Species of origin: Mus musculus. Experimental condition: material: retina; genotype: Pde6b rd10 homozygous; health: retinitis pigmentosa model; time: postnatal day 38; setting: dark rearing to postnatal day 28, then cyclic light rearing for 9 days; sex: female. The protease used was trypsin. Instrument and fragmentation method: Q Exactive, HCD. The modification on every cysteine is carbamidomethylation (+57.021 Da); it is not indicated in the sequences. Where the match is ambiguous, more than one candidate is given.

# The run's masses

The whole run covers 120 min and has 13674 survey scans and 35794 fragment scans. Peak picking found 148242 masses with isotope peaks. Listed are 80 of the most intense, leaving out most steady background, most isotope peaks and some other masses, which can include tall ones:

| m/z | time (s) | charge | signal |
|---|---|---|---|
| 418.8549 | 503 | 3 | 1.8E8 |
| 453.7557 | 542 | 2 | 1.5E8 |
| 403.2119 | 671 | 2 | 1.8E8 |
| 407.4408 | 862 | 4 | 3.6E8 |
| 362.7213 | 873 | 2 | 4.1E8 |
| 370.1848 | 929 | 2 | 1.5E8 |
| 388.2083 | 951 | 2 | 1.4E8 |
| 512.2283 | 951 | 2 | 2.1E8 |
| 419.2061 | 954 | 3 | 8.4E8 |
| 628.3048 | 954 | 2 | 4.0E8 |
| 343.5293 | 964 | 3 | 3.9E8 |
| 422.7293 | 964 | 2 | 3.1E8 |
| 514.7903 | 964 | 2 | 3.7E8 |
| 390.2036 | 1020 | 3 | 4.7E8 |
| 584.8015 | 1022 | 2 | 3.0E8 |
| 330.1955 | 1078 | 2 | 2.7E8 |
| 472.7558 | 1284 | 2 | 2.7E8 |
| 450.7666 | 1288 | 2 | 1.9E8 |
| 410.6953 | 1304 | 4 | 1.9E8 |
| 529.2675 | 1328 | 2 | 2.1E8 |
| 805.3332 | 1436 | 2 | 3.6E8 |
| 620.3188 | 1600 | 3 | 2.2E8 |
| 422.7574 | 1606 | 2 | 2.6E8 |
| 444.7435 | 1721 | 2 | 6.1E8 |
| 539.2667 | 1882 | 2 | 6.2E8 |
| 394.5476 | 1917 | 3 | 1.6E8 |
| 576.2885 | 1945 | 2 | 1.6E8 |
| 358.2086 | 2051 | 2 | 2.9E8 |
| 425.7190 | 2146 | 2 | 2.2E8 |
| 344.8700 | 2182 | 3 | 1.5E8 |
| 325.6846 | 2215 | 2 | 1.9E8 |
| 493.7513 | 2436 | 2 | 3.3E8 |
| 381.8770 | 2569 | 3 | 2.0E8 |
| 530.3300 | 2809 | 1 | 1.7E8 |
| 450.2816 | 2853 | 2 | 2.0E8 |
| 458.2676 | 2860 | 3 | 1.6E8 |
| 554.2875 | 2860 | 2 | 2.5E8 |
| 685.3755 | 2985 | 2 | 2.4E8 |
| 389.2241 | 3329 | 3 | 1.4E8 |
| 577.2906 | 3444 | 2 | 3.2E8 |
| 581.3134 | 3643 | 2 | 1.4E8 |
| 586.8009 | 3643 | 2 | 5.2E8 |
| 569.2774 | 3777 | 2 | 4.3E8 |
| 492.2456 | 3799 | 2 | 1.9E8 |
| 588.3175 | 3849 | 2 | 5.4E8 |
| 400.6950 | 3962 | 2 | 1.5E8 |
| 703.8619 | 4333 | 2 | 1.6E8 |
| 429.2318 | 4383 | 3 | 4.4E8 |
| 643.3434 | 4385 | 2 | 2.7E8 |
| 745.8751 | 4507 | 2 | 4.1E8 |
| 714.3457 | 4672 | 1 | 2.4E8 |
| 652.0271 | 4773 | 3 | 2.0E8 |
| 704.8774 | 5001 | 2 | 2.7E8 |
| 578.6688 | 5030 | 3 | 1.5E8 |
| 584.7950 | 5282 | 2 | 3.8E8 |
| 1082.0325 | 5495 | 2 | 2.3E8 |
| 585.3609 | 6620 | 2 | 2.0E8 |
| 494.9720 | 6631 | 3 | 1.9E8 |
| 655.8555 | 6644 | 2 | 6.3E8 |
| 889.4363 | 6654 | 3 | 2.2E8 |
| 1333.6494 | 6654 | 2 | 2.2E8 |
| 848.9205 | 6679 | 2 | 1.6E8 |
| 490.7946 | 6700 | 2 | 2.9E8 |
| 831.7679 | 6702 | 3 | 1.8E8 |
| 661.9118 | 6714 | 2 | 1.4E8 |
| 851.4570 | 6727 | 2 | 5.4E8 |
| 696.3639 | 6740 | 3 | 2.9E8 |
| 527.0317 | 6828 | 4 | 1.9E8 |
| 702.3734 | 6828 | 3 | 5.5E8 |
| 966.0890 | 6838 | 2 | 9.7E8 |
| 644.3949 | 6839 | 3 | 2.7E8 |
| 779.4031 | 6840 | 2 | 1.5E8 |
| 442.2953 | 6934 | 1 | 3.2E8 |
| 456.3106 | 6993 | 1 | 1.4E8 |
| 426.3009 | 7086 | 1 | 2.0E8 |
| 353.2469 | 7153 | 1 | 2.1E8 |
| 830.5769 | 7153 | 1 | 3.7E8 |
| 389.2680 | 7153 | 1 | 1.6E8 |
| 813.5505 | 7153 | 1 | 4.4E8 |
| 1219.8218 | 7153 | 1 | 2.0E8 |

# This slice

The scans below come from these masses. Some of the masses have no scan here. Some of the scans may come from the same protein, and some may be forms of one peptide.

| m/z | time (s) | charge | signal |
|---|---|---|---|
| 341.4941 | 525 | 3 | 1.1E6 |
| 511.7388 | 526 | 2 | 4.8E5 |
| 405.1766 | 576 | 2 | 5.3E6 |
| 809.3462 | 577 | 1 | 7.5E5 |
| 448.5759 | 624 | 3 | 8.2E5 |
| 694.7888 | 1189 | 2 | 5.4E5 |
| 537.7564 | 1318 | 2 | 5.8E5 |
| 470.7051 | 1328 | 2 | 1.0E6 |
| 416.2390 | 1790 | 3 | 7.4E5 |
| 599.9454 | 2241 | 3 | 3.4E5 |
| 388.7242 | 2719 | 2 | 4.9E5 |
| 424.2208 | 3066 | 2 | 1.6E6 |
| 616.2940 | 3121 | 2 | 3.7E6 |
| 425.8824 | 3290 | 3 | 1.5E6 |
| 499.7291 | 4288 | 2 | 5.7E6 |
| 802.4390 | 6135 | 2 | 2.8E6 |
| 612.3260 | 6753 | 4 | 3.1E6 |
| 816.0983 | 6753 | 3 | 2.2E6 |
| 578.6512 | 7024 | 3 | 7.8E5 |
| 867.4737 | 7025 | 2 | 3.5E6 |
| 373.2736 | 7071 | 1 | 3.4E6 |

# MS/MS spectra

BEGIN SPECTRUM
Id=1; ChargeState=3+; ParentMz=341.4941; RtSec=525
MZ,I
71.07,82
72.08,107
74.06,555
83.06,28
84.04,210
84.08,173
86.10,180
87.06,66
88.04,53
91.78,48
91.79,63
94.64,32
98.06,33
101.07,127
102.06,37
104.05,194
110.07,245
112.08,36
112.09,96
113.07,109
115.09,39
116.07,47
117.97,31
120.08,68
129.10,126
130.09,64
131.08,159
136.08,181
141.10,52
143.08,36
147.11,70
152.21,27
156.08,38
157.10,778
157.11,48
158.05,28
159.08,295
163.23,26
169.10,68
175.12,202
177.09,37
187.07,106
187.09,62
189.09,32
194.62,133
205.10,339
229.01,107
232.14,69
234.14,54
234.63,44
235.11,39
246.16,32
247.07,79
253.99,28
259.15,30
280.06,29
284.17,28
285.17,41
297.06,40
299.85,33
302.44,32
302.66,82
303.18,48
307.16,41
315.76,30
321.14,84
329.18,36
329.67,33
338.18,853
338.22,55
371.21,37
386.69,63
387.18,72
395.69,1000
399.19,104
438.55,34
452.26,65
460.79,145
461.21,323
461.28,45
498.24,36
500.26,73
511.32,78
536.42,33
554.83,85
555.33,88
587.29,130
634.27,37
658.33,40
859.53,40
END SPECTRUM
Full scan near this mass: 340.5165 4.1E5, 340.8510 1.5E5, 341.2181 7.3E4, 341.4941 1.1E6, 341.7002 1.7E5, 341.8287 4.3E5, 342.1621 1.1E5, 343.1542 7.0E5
Fragment annotation: 74.06 a1; 84.04 imm(E-H2O); 88.04 imm(D); 102.06 imm(E); 104.05 imm(M); 112.09 imm(R-NH3); 131.08 int AS-CO; 157.11 y1-H2O; 159.08 int AS; 175.12 y1; 187.07 int DA; 194.62 y3++; 205.10 a2; 232.14 y2; 247.07 int MD; 259.15 y4++; 302.66 y5++; 329.18 y6-H2O++; 338.18 y6++; 371.21 y3-NH3; 386.69 y7-H2O++; 387.18 y7-NH3++; 395.69 y7++; 461.21 y8++; 500.26 y4-NH3; 587.29 y5-NH3; 658.33 y6-NH3
Suggested sequence: TMDASERGR
Confidence: 99%
Protein: Aldehyde dehydrogenase 1A1 (Aldh1a1, P24549) (or a close relative)

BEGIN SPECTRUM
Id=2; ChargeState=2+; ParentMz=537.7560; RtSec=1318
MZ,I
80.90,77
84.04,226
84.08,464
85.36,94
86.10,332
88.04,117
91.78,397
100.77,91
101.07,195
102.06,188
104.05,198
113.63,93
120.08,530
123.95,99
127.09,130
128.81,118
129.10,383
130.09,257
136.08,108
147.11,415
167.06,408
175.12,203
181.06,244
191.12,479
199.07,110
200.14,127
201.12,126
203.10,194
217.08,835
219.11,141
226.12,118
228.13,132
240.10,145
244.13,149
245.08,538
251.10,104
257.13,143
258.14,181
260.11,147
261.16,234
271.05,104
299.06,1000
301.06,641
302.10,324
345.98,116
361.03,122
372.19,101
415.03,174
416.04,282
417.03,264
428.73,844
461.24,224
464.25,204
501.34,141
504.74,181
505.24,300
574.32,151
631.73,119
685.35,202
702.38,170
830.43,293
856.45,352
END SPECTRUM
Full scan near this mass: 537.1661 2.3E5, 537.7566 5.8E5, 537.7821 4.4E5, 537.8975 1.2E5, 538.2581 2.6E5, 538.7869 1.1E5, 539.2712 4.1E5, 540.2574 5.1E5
Fragment annotation: 84.04 imm(E-H2O); 84.08 imm(K-NH3); 86.10 imm(L/I); 88.04 a1; 101.07 imm(Q); 102.06 imm(E); 129.10 y1-H2O; 130.09 y1-NH3; 147.11 y1; 217.08 a2; 244.13 y2-NH3; 245.08 b2; 257.13 int GAQ; 261.16 y2; 302.10 b3; 372.19 y3-H2O; 461.24 y4; 574.32 y5; 685.35 y6-NH3; 702.38 y6; 830.43 y8
Suggested sequence: DEGAQLAENK
Confidence: 99%
Protein: Tetratricopeptide repeat protein 33 (Ttc33, Q9D6K7)

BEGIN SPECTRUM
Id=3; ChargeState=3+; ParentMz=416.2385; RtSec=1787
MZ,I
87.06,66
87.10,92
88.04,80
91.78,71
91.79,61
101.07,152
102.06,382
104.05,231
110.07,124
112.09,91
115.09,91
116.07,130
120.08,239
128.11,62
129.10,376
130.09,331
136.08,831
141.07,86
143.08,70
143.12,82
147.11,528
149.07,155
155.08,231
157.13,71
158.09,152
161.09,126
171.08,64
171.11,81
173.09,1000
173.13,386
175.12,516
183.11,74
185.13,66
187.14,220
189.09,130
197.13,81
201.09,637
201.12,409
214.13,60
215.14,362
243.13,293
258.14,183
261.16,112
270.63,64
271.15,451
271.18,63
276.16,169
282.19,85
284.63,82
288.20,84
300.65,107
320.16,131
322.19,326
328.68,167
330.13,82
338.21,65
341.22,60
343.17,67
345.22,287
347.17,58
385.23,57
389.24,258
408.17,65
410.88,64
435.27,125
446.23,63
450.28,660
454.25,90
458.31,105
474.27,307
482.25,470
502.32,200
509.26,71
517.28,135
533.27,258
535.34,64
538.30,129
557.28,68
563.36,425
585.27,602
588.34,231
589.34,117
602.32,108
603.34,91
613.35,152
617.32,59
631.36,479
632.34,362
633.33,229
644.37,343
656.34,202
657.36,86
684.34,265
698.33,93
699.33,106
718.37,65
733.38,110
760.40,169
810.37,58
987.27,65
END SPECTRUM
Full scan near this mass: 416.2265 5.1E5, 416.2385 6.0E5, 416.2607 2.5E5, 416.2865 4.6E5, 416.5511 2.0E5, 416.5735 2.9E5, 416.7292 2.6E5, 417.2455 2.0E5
Fragment annotation: 87.06 imm(N); 88.04 imm(D); 112.09 imm(R-NH3); 120.08 imm(F); 129.10 y1-H2O; 130.09 y1-NH3; 147.11 y1; 282.19 y4++; 284.63 b6-NH3++; 343.17 b3; 450.28 y3; 563.36 y4; 585.27 b6; 588.34 y10++; 656.34 a7; 684.34 b7
Suggested sequence: ADRAGNVIFRK
Confidence: 99%
Protein: Succinyl-CoA:3-ketoacid coenzyme A transferase 1, mitochondrial (Oxct1, Q9D0K2)

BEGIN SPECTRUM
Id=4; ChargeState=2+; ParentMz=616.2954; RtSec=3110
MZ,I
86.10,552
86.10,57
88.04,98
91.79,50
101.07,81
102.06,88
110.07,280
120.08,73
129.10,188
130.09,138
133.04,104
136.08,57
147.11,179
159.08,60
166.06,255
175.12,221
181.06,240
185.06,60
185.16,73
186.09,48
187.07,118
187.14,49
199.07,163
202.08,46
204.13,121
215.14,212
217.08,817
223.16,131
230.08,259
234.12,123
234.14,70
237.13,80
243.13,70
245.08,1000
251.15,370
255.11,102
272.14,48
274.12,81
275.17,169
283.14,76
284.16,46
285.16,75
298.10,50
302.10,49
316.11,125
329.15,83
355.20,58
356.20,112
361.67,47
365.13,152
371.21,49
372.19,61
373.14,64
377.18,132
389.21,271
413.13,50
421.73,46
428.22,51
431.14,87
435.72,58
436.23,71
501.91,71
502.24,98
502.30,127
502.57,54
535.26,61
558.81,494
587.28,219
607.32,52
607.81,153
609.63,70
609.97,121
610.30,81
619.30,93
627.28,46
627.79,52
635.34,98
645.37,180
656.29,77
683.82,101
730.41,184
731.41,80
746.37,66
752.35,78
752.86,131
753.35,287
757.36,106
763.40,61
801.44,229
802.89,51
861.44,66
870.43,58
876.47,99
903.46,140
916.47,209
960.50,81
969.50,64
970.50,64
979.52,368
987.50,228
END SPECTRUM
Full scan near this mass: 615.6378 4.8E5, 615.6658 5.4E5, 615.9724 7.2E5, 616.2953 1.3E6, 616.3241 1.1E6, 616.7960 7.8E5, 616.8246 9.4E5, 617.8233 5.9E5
Fragment annotation: 86.10 imm(L/I); 88.04 a1; 102.06 imm(E); 129.10 y1-H2O; 130.09 y1-NH3; 147.11 y1; 204.13 y2; 217.08 a2; 245.08 b2; 275.17 y3; 298.10 b3-H2O; 302.10 int DAD; 316.11 b3; 372.19 y4-NH3; 373.14 int ADAD; 389.21 y4; 413.13 b4-H2O; 431.14 b4; 502.30 y5; 730.41 y7; 801.44 y8; 916.47 y9; 969.50 y10-H2O; 970.50 y10-H2O isotope; 987.50 y10
Suggested sequence: DEADADLINAGK
Confidence: 99%
Protein: Succinyl-CoA:3-ketoacid coenzyme A transferase 1, mitochondrial (Oxct1, Q9D0K2)

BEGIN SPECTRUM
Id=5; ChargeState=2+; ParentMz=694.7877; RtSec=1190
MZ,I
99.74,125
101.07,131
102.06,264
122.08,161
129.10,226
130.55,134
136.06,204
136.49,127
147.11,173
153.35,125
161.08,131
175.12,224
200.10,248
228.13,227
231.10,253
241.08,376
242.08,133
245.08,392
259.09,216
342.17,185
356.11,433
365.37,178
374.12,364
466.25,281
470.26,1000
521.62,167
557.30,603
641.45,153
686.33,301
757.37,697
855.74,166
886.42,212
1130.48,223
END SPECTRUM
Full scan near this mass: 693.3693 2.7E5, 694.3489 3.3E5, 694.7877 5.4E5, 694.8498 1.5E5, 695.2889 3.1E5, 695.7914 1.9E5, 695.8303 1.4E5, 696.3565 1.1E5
Fragment annotation: 102.06 a1; 129.10 y1-H2O; 147.11 y1; 231.10 a2; 241.08 b2-H2O; 245.08 int ED; 259.09 b2; 356.11 b3-H2O; 374.12 b3; 470.26 y4; 557.30 y5; 686.33 y6; 757.37 y7; 886.42 y8; 1130.48 y10
Suggested sequence: EEDEEAESPPEK
Confidence: 99%
Protein: Nuclear ubiquitous casein and cyclin-dependent kinase substrate 1 (Nucks1, Q80XU3)

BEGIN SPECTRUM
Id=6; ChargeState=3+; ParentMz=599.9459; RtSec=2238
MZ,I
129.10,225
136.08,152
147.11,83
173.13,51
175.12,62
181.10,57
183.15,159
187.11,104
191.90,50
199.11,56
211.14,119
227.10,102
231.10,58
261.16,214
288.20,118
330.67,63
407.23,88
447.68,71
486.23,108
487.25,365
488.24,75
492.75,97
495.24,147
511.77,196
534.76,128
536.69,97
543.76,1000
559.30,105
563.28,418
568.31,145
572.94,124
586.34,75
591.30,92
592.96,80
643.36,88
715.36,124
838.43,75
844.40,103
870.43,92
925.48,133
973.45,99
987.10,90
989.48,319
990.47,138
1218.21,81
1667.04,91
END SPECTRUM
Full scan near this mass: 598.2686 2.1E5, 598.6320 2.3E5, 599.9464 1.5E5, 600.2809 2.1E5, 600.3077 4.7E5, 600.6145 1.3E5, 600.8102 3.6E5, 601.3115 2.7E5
Fragment annotation: 129.10 y1-H2O; 147.11 y1; 199.11 a2; 227.10 b2; 261.16 y2; 330.67 b6-H2O++; 487.25 y4; 563.28 b5-H2O; 715.36 y6; 844.40 y7; 973.45 y8
Suggested sequence: EPKPEPM(ox)EEDLPENK
Confidence: 99%
Protein: Stress-induced-phosphoprotein 1 (Stip1, Q60864)

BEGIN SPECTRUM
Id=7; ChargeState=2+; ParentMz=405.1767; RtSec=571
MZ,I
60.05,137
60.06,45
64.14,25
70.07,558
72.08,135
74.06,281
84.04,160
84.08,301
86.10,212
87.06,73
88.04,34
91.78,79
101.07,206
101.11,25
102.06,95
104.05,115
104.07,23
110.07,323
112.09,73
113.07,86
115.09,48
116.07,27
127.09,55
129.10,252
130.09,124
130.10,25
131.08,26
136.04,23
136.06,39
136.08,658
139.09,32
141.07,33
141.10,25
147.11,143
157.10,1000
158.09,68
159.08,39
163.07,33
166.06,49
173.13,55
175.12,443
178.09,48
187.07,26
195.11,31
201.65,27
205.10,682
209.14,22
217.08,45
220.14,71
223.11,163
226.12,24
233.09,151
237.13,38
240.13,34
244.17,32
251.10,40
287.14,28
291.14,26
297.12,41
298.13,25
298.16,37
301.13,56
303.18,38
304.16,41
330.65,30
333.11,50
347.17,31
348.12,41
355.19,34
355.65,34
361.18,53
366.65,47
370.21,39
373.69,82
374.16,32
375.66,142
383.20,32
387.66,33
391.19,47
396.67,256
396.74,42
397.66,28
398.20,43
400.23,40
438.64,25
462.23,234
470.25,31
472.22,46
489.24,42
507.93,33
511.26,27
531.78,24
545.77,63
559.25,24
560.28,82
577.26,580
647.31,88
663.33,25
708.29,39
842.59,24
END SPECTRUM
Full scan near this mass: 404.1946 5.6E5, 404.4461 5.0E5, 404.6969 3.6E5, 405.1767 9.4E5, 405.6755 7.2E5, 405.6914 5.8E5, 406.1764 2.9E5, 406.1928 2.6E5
Fragment annotation: 60.05 imm(S); 74.06 a1; 84.04 imm(E-H2O); 88.04 imm(D); 102.06 imm(E); 104.05 imm(M); 112.09 imm(R-NH3); 158.09 y1-NH3; 175.12 y1; 205.10 a2; 223.11 y4-NH3++; 233.09 b2; 287.14 y2-NH3; 304.16 y2; 348.12 b3; 374.16 y3-NH3; 391.19 y3; 462.23 y4; 559.25 y5-H2O; 577.26 y5; 708.29 y6
Suggested sequence: TMDASER
Confidence: 99%
Protein: Aldehyde dehydrogenase 1A1 (Aldh1a1, P24549) (or a close relative)

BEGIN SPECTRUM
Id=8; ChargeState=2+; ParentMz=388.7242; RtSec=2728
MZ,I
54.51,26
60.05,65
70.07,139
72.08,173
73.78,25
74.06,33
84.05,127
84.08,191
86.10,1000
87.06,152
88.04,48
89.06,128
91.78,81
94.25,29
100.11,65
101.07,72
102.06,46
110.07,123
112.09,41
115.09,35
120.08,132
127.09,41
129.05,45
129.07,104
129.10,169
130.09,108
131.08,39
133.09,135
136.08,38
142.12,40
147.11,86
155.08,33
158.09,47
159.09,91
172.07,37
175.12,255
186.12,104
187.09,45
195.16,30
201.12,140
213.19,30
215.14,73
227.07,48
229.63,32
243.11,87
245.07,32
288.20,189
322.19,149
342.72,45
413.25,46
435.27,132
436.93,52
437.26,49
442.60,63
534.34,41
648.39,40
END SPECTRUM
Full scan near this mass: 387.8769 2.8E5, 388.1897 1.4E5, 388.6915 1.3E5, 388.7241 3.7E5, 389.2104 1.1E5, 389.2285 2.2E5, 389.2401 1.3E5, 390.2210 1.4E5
Fragment annotation: 72.08 imm(V); 86.10 imm(L/I); 87.06 imm(N); 101.07 a2; 112.09 imm(R-NH3); 120.08 imm(F); 129.07 b2; 158.09 y1-NH3; 172.07 int GN; 175.12 y1; 243.11 b3; 322.19 y2; 435.27 y3; 534.34 y4; 648.39 y5
Suggested sequence: AGNVIFR
Confidence: 99%
Protein: Succinyl-CoA:3-ketoacid coenzyme A transferase 1, mitochondrial (Oxct1, Q9D0K2)

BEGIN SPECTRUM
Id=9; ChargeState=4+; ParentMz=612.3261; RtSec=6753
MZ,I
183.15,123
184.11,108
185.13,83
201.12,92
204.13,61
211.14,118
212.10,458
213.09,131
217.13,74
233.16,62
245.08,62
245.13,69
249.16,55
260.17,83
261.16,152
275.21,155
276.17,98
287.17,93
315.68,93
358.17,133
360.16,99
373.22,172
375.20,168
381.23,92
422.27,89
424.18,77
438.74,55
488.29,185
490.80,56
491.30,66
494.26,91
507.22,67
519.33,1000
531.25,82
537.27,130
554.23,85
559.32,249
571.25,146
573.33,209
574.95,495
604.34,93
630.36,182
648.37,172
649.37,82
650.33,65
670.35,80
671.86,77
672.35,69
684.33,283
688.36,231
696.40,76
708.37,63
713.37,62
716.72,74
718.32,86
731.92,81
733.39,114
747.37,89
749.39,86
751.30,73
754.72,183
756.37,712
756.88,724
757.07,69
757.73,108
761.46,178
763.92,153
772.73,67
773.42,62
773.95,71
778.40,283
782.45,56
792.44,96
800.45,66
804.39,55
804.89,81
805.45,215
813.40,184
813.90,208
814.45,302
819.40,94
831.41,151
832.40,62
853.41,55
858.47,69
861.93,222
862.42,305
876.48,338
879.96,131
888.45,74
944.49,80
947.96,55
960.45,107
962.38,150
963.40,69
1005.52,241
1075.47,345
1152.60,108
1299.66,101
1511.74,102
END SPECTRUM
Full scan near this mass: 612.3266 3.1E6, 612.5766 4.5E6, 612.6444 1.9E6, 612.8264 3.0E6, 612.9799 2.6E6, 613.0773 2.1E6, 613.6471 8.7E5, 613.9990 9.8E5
Fragment annotation: 185.13 b2; 204.13 y2; 261.16 y3; 358.17 y4-NH3; 375.20 y4; 488.29 y5; 559.32 y6; 670.35 y7-H2O; 671.86 b11++; 688.36 y7; 754.72 y20+++; 763.92 b13++; 778.40 y21+++; 792.44 y15-H2O++; 805.45 b14-H2O++; 814.45 b14++; 819.40 y8; 879.96 b15++; 944.49 b16++; 960.45 b8
Suggested sequence: LADLM(ox)ERDRLLLATMEALNGGK
Confidence: 99%
Protein: Aldehyde dehydrogenase 1A1 (Aldh1a1, P24549)

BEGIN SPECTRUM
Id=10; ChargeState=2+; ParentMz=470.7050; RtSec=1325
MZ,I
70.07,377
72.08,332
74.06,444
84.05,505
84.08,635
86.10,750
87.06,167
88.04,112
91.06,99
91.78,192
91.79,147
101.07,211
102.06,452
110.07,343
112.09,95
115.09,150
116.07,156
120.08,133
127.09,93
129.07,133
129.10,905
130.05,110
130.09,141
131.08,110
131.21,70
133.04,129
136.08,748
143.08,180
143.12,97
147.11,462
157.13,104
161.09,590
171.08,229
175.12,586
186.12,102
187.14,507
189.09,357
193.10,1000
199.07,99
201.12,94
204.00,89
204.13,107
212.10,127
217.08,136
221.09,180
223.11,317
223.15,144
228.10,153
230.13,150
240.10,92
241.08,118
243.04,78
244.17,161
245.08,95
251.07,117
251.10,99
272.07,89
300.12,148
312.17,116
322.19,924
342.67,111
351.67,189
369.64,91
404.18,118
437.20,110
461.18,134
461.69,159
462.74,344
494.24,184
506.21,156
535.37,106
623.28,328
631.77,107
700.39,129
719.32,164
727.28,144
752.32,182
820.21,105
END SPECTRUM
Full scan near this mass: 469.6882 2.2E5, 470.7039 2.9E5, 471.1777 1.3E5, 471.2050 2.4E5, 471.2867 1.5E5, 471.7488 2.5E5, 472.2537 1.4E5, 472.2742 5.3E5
Fragment annotation: 74.06 a1; 84.05 imm(E-H2O); 88.04 imm(D); 102.06 imm(E); 112.09 imm(R-NH3); 120.08 imm(F); 161.09 a2; 171.08 b2-H2O; 175.12 y1; 189.09 b2; 300.12 b3-H2O; 322.19 y2; 494.24 y4; 623.28 y5; 752.32 y6
Suggested sequence: TSEEGDFR
Confidence: 99%
Protein: Junctional adhesion molecule C (Jam3, Q9D8B7)

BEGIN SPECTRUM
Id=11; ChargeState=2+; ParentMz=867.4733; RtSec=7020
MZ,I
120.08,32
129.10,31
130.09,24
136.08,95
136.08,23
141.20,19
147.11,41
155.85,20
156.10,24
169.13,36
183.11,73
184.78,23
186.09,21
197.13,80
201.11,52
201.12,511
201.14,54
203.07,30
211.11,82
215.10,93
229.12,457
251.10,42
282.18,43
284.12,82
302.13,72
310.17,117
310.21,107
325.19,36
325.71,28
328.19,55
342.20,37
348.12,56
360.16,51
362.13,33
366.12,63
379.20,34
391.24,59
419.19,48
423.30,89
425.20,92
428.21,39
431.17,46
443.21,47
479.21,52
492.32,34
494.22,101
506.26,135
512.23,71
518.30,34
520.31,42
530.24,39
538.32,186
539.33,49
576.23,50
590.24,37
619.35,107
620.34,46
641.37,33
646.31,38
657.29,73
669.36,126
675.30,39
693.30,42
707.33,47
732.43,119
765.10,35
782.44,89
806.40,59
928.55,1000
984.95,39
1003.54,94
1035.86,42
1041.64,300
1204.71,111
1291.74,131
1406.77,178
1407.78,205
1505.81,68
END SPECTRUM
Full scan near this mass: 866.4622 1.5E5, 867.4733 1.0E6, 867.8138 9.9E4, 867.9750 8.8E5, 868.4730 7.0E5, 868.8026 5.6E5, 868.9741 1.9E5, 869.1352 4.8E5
Fragment annotation: 129.10 y1-H2O; 130.09 y1-NH3; 136.08 imm(Y); 147.11 y1; 169.13 int PV-CO; 197.13 int PV; 201.12 a2; 203.07 int DS; 211.11 b2-H2O; 215.10 int VD; 229.12 b2; 251.10 int SY; 284.12 int VDS-H2O; 302.13 int VDS; 310.17 b3-H2O; 310.21 int LPV; 328.19 b3; 342.20 int ILD; 360.16 int LDM; 391.24 y3; 423.30 int LPVI; 425.20 b4-H2O; 443.21 b4; 479.21 int DSYL; 506.26 y4; 512.23 b5-H2O; 530.24 b5; 538.32 int PVILD; 619.35 y5; 669.36 int PVILDM; 675.30 b6-H2O; 693.30 b6; 732.43 y6; 806.40 b7; 928.55 y8; 1041.64 y9; 1204.71 y10; 1291.74 y11; 1406.77 y12; 1505.81 y13
Suggested sequence: EVVDSYLPVILDMIK
Confidence: 99%
Protein: Prosaposin (Psap, Q61207)

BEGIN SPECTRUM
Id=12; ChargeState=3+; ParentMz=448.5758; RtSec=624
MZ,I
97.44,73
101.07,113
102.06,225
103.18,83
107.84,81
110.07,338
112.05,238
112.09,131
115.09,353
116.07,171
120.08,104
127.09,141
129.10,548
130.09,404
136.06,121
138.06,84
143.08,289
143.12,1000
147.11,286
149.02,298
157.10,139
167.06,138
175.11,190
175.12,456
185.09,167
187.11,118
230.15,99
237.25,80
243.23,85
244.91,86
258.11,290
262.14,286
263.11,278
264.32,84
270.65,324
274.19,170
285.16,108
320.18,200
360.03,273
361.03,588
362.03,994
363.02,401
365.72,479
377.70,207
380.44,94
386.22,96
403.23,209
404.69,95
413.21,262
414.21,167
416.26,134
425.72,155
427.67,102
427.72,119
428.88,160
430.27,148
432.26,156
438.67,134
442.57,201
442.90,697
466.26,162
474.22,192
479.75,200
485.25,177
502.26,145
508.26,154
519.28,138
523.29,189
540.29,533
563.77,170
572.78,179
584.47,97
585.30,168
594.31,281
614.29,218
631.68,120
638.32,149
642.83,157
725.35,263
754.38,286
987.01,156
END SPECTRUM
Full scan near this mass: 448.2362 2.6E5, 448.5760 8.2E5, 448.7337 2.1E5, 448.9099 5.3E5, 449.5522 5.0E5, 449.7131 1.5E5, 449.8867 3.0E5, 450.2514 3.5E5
Fragment annotation: 101.07 imm(Q); 102.06 imm(E); 112.09 imm(R-NH3); 175.12 y1; 285.16 b2; 365.72 y6++; 386.22 a3; 414.21 b3; 416.26 y3; 442.57 p-H2O+++; 442.90 p-NH3+++; 485.25 b4; 585.30 b10++; 594.31 y10++; 614.29 b5
Suggested sequence: RQEAEGTRLQR
Confidence: 99%
Protein: Amphiphysin (Amph, Q7TQF7)
Likely also present: AADVHEVR/2 at m/z 448.73, with 143.08 b2; 258.11 b3; 274.19 y2; 403.23 y3; 540.29 y4; 754.38 y6

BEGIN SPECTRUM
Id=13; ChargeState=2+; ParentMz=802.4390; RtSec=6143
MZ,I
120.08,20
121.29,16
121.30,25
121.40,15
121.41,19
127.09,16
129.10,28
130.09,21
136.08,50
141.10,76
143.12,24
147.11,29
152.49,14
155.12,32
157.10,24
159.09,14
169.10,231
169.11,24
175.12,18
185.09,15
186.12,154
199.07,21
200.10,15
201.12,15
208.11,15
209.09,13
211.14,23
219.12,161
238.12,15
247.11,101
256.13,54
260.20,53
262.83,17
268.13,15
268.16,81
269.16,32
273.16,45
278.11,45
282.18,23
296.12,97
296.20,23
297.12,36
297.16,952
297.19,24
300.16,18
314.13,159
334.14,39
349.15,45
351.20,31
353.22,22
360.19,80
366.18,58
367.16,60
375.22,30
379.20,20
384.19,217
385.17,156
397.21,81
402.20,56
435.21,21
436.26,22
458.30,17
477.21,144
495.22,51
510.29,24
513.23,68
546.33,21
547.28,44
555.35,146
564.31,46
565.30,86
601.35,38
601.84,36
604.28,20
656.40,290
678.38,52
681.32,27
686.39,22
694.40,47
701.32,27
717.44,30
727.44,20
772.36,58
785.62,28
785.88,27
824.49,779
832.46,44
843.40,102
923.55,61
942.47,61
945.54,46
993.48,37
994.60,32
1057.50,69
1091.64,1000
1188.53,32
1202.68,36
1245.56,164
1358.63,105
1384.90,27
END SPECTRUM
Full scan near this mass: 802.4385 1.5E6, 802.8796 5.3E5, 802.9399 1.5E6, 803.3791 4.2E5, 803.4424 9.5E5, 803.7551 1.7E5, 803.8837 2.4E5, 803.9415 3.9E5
Fragment annotation: 129.10 y1-H2O; 130.09 y1-NH3; 141.10 int PA-CO; 147.11 y1; 157.10 int SP-CO; 169.10 int PA; 185.09 int SP; 199.07 b2-H2O; 200.10 int AQ; 211.14 int PL; 238.12 int SPA-H2O; 256.13 int SPA; 260.20 y2; 268.16 int PAV; 282.18 int APL; 296.12 b3-H2O; 297.16 int PAQ; 300.16 int LAD; 314.13 b3; 353.22 int APLA; 367.16 b4-H2O; 375.22 y3; 384.19 int SPAQ; 385.17 b4; 397.21 int PLAD; 436.26 int PAVPA; 495.22 b5-H2O; 510.29 int PLADL; 513.23 b5; 546.33 y11++; 564.31 int PAQPAV; 565.30 int PAPLAD; 601.35 y12-H2O++; 601.84 y12-NH3++; 656.40 y6; 681.32 b7; 694.40 y14++; 727.44 y7; 824.49 y8; 923.55 y9; 994.60 y10; 1091.64 y11; 1202.68 y12-NH3
Suggested sequence: (ac)-SSPAQPAVPAPLADLK
Confidence: 99%
Protein: Aldehyde dehydrogenase 1A1 (Aldh1a1, P24549)

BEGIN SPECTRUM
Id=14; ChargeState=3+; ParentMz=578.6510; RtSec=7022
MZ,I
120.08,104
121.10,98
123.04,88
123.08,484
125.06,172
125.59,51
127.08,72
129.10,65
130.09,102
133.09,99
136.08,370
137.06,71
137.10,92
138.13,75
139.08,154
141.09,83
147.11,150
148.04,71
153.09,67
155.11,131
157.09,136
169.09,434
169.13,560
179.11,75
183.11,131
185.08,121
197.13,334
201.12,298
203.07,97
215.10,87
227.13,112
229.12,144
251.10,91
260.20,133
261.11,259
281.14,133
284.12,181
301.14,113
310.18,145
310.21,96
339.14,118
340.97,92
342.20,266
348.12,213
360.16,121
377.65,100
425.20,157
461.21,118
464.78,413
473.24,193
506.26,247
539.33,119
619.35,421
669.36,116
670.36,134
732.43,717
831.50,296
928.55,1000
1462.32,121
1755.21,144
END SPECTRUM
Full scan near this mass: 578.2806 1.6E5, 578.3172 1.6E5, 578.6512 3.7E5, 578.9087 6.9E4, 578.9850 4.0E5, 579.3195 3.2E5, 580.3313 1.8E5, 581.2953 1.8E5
Same neutral mass as scan 11, at another charge and at about the same time. Recurring here: scan 11's b2, y1, y4, y5, y6 and y8.
Fragment annotation: 129.10 y1-H2O; 130.09 y1-NH3; 136.08 imm(Y); 147.11 y1; 169.13 int PV-CO; 197.13 int PV; 201.12 a2; 203.07 int DS; 215.10 int VD; 229.12 b2; 251.10 int SY; 260.20 y2; 310.18 y5++; 310.21 int LPV; 342.20 int ILD; 360.16 int LDM; 425.20 b4-H2O; 464.78 y8++; 473.24 int ILDM; 506.26 y4; 619.35 y5; 669.36 int PVILDM; 732.43 y6; 831.50 y7; 928.55 y8
Suggested sequence: EVVDSYLPVILDMIK
Confidence: 99%
Protein: Prosaposin (Psap, Q61207)

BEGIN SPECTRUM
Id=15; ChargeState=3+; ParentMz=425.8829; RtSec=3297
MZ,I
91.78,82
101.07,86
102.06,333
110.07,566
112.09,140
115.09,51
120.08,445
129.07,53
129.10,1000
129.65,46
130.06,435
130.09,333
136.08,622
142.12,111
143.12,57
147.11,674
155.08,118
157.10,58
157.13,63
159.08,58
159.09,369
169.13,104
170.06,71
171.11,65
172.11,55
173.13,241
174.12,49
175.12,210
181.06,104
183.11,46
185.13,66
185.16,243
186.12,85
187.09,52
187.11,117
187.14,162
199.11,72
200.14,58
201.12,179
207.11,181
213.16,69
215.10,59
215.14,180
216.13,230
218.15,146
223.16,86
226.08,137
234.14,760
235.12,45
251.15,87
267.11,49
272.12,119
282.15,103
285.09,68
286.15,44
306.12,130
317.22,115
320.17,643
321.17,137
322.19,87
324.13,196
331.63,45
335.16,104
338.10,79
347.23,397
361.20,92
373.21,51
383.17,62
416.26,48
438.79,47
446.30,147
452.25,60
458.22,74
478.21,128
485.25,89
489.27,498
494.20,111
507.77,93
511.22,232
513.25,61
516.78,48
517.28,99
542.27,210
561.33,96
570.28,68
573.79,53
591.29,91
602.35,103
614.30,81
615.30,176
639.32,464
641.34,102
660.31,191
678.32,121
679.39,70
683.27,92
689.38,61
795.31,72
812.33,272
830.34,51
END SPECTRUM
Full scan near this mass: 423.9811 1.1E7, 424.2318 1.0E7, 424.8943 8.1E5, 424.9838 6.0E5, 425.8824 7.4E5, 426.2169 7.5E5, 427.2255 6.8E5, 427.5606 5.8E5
Fragment annotation: 102.06 a1; 112.09 imm(R-NH3); 129.10 y1-H2O; 130.09 y1-NH3; 147.11 y1; 159.09 imm(W); 174.12 y3++; 215.14 y4-NH3++; 216.13 y2-H2O; 226.08 b2-H2O; 234.14 y2; 347.23 y3; 446.30 y4; 452.25 y7++; 458.22 int RWD; 507.77 y8-H2O++; 511.22 b4-H2O; 513.25 b8-NH3++; 516.78 y8++; 561.33 y5; 573.79 y9++; 812.33 b6-H2O; 830.34 b6
Suggested sequence: ENERWDVISK
Confidence: 99%
Protein: Asparagine--tRNA ligase, cytoplasmic (Nars1, Q8BP47)

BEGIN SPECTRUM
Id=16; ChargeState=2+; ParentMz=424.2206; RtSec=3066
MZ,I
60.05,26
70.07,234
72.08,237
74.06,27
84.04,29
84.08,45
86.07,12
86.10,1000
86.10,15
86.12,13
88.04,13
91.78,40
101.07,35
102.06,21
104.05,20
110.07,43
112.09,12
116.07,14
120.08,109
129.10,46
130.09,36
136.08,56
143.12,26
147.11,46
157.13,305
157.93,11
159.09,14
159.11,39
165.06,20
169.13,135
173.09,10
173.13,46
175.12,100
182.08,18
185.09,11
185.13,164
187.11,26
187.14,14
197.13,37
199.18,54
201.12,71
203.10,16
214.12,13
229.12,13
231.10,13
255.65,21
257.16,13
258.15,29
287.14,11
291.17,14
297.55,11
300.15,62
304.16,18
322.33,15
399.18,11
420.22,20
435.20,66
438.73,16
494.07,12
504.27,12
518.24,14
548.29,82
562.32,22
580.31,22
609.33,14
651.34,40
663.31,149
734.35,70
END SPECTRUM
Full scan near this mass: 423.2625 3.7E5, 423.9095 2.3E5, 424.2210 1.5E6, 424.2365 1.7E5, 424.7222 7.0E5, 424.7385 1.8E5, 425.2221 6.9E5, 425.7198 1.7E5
Fragment annotation: 84.04 imm(E-H2O); 86.10 imm(L/I); 88.04 imm(D); 102.06 imm(E); 104.05 imm(M); 112.09 imm(R-NH3); 157.13 a2; 175.12 y1; 185.13 b2; 201.12 int DL-CO; 229.12 int DL; 287.14 y2-NH3; 300.15 b3; 304.16 y2; 435.20 y3; 548.29 y4; 663.31 y5; 734.35 y6
Suggested sequence: LADLMER
Confidence: 99%
Protein: Aldehyde dehydrogenase 1A1 (Aldh1a1, P24549) (or a close relative)

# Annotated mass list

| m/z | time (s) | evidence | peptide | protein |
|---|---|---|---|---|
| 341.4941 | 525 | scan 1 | TMDASERGR | Aldh1a1 (or a close relative) |
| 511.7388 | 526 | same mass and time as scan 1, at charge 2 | TMDASERGR | Aldh1a1 (or a close relative) |
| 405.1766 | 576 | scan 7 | TMDASER | Aldh1a1 (or a close relative) |
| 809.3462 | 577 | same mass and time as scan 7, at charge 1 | TMDASER | Aldh1a1 (or a close relative) |
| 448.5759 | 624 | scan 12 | RQEAEGTRLQR | Amph |
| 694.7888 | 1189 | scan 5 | EEDEEAESPPEK | Nucks1 |
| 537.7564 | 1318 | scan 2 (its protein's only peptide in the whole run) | DEGAQLAENK | Ttc33 (rests on one peptide) |
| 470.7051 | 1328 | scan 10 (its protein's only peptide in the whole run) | TSEEGDFR | Jam3 (rests on one peptide) |
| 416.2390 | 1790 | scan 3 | ADRAGNVIFRK | Oxct1 |
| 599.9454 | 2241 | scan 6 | EPKPEPM(ox)EEDLPENK | Stip1 |
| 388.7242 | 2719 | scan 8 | AGNVIFR | Oxct1 |
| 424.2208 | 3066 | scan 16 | LADLMER | Aldh1a1 (or a close relative) |
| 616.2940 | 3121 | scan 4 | DEADADLINAGK | Oxct1 |
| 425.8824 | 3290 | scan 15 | ENERWDVISK | Nars1 |
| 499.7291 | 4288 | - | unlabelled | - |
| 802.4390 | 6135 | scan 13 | (ac)-SSPAQPAVPAPLADLK | Aldh1a1 |
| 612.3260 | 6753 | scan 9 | LADLM(ox)ERDRLLLATMEALNGGK | Aldh1a1 |
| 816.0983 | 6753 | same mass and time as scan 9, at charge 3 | LADLM(ox)ERDRLLLATMEALNGGK | Aldh1a1 |
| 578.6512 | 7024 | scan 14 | EVVDSYLPVILDMIK | Psap |
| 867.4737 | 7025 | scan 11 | EVVDSYLPVILDMIK | Psap |
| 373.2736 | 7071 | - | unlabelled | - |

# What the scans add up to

- Scans 1, 7, 9, 13 and 16: 5 peptides of Aldehyde dehydrogenase 1A1 (Aldh1a1, P24549). These scans cover residues 2-17, 79-87 and 92-113 of its 501 residues. 3 of the peptides could also come from a close relative.
- Scans 3, 4 and 8: 3 peptides of Succinyl-CoA:3-ketoacid coenzyme A transferase 1, mitochondrial (Oxct1, Q9D0K2). These scans cover residues 215-225 and 357-368 of its 520 residues.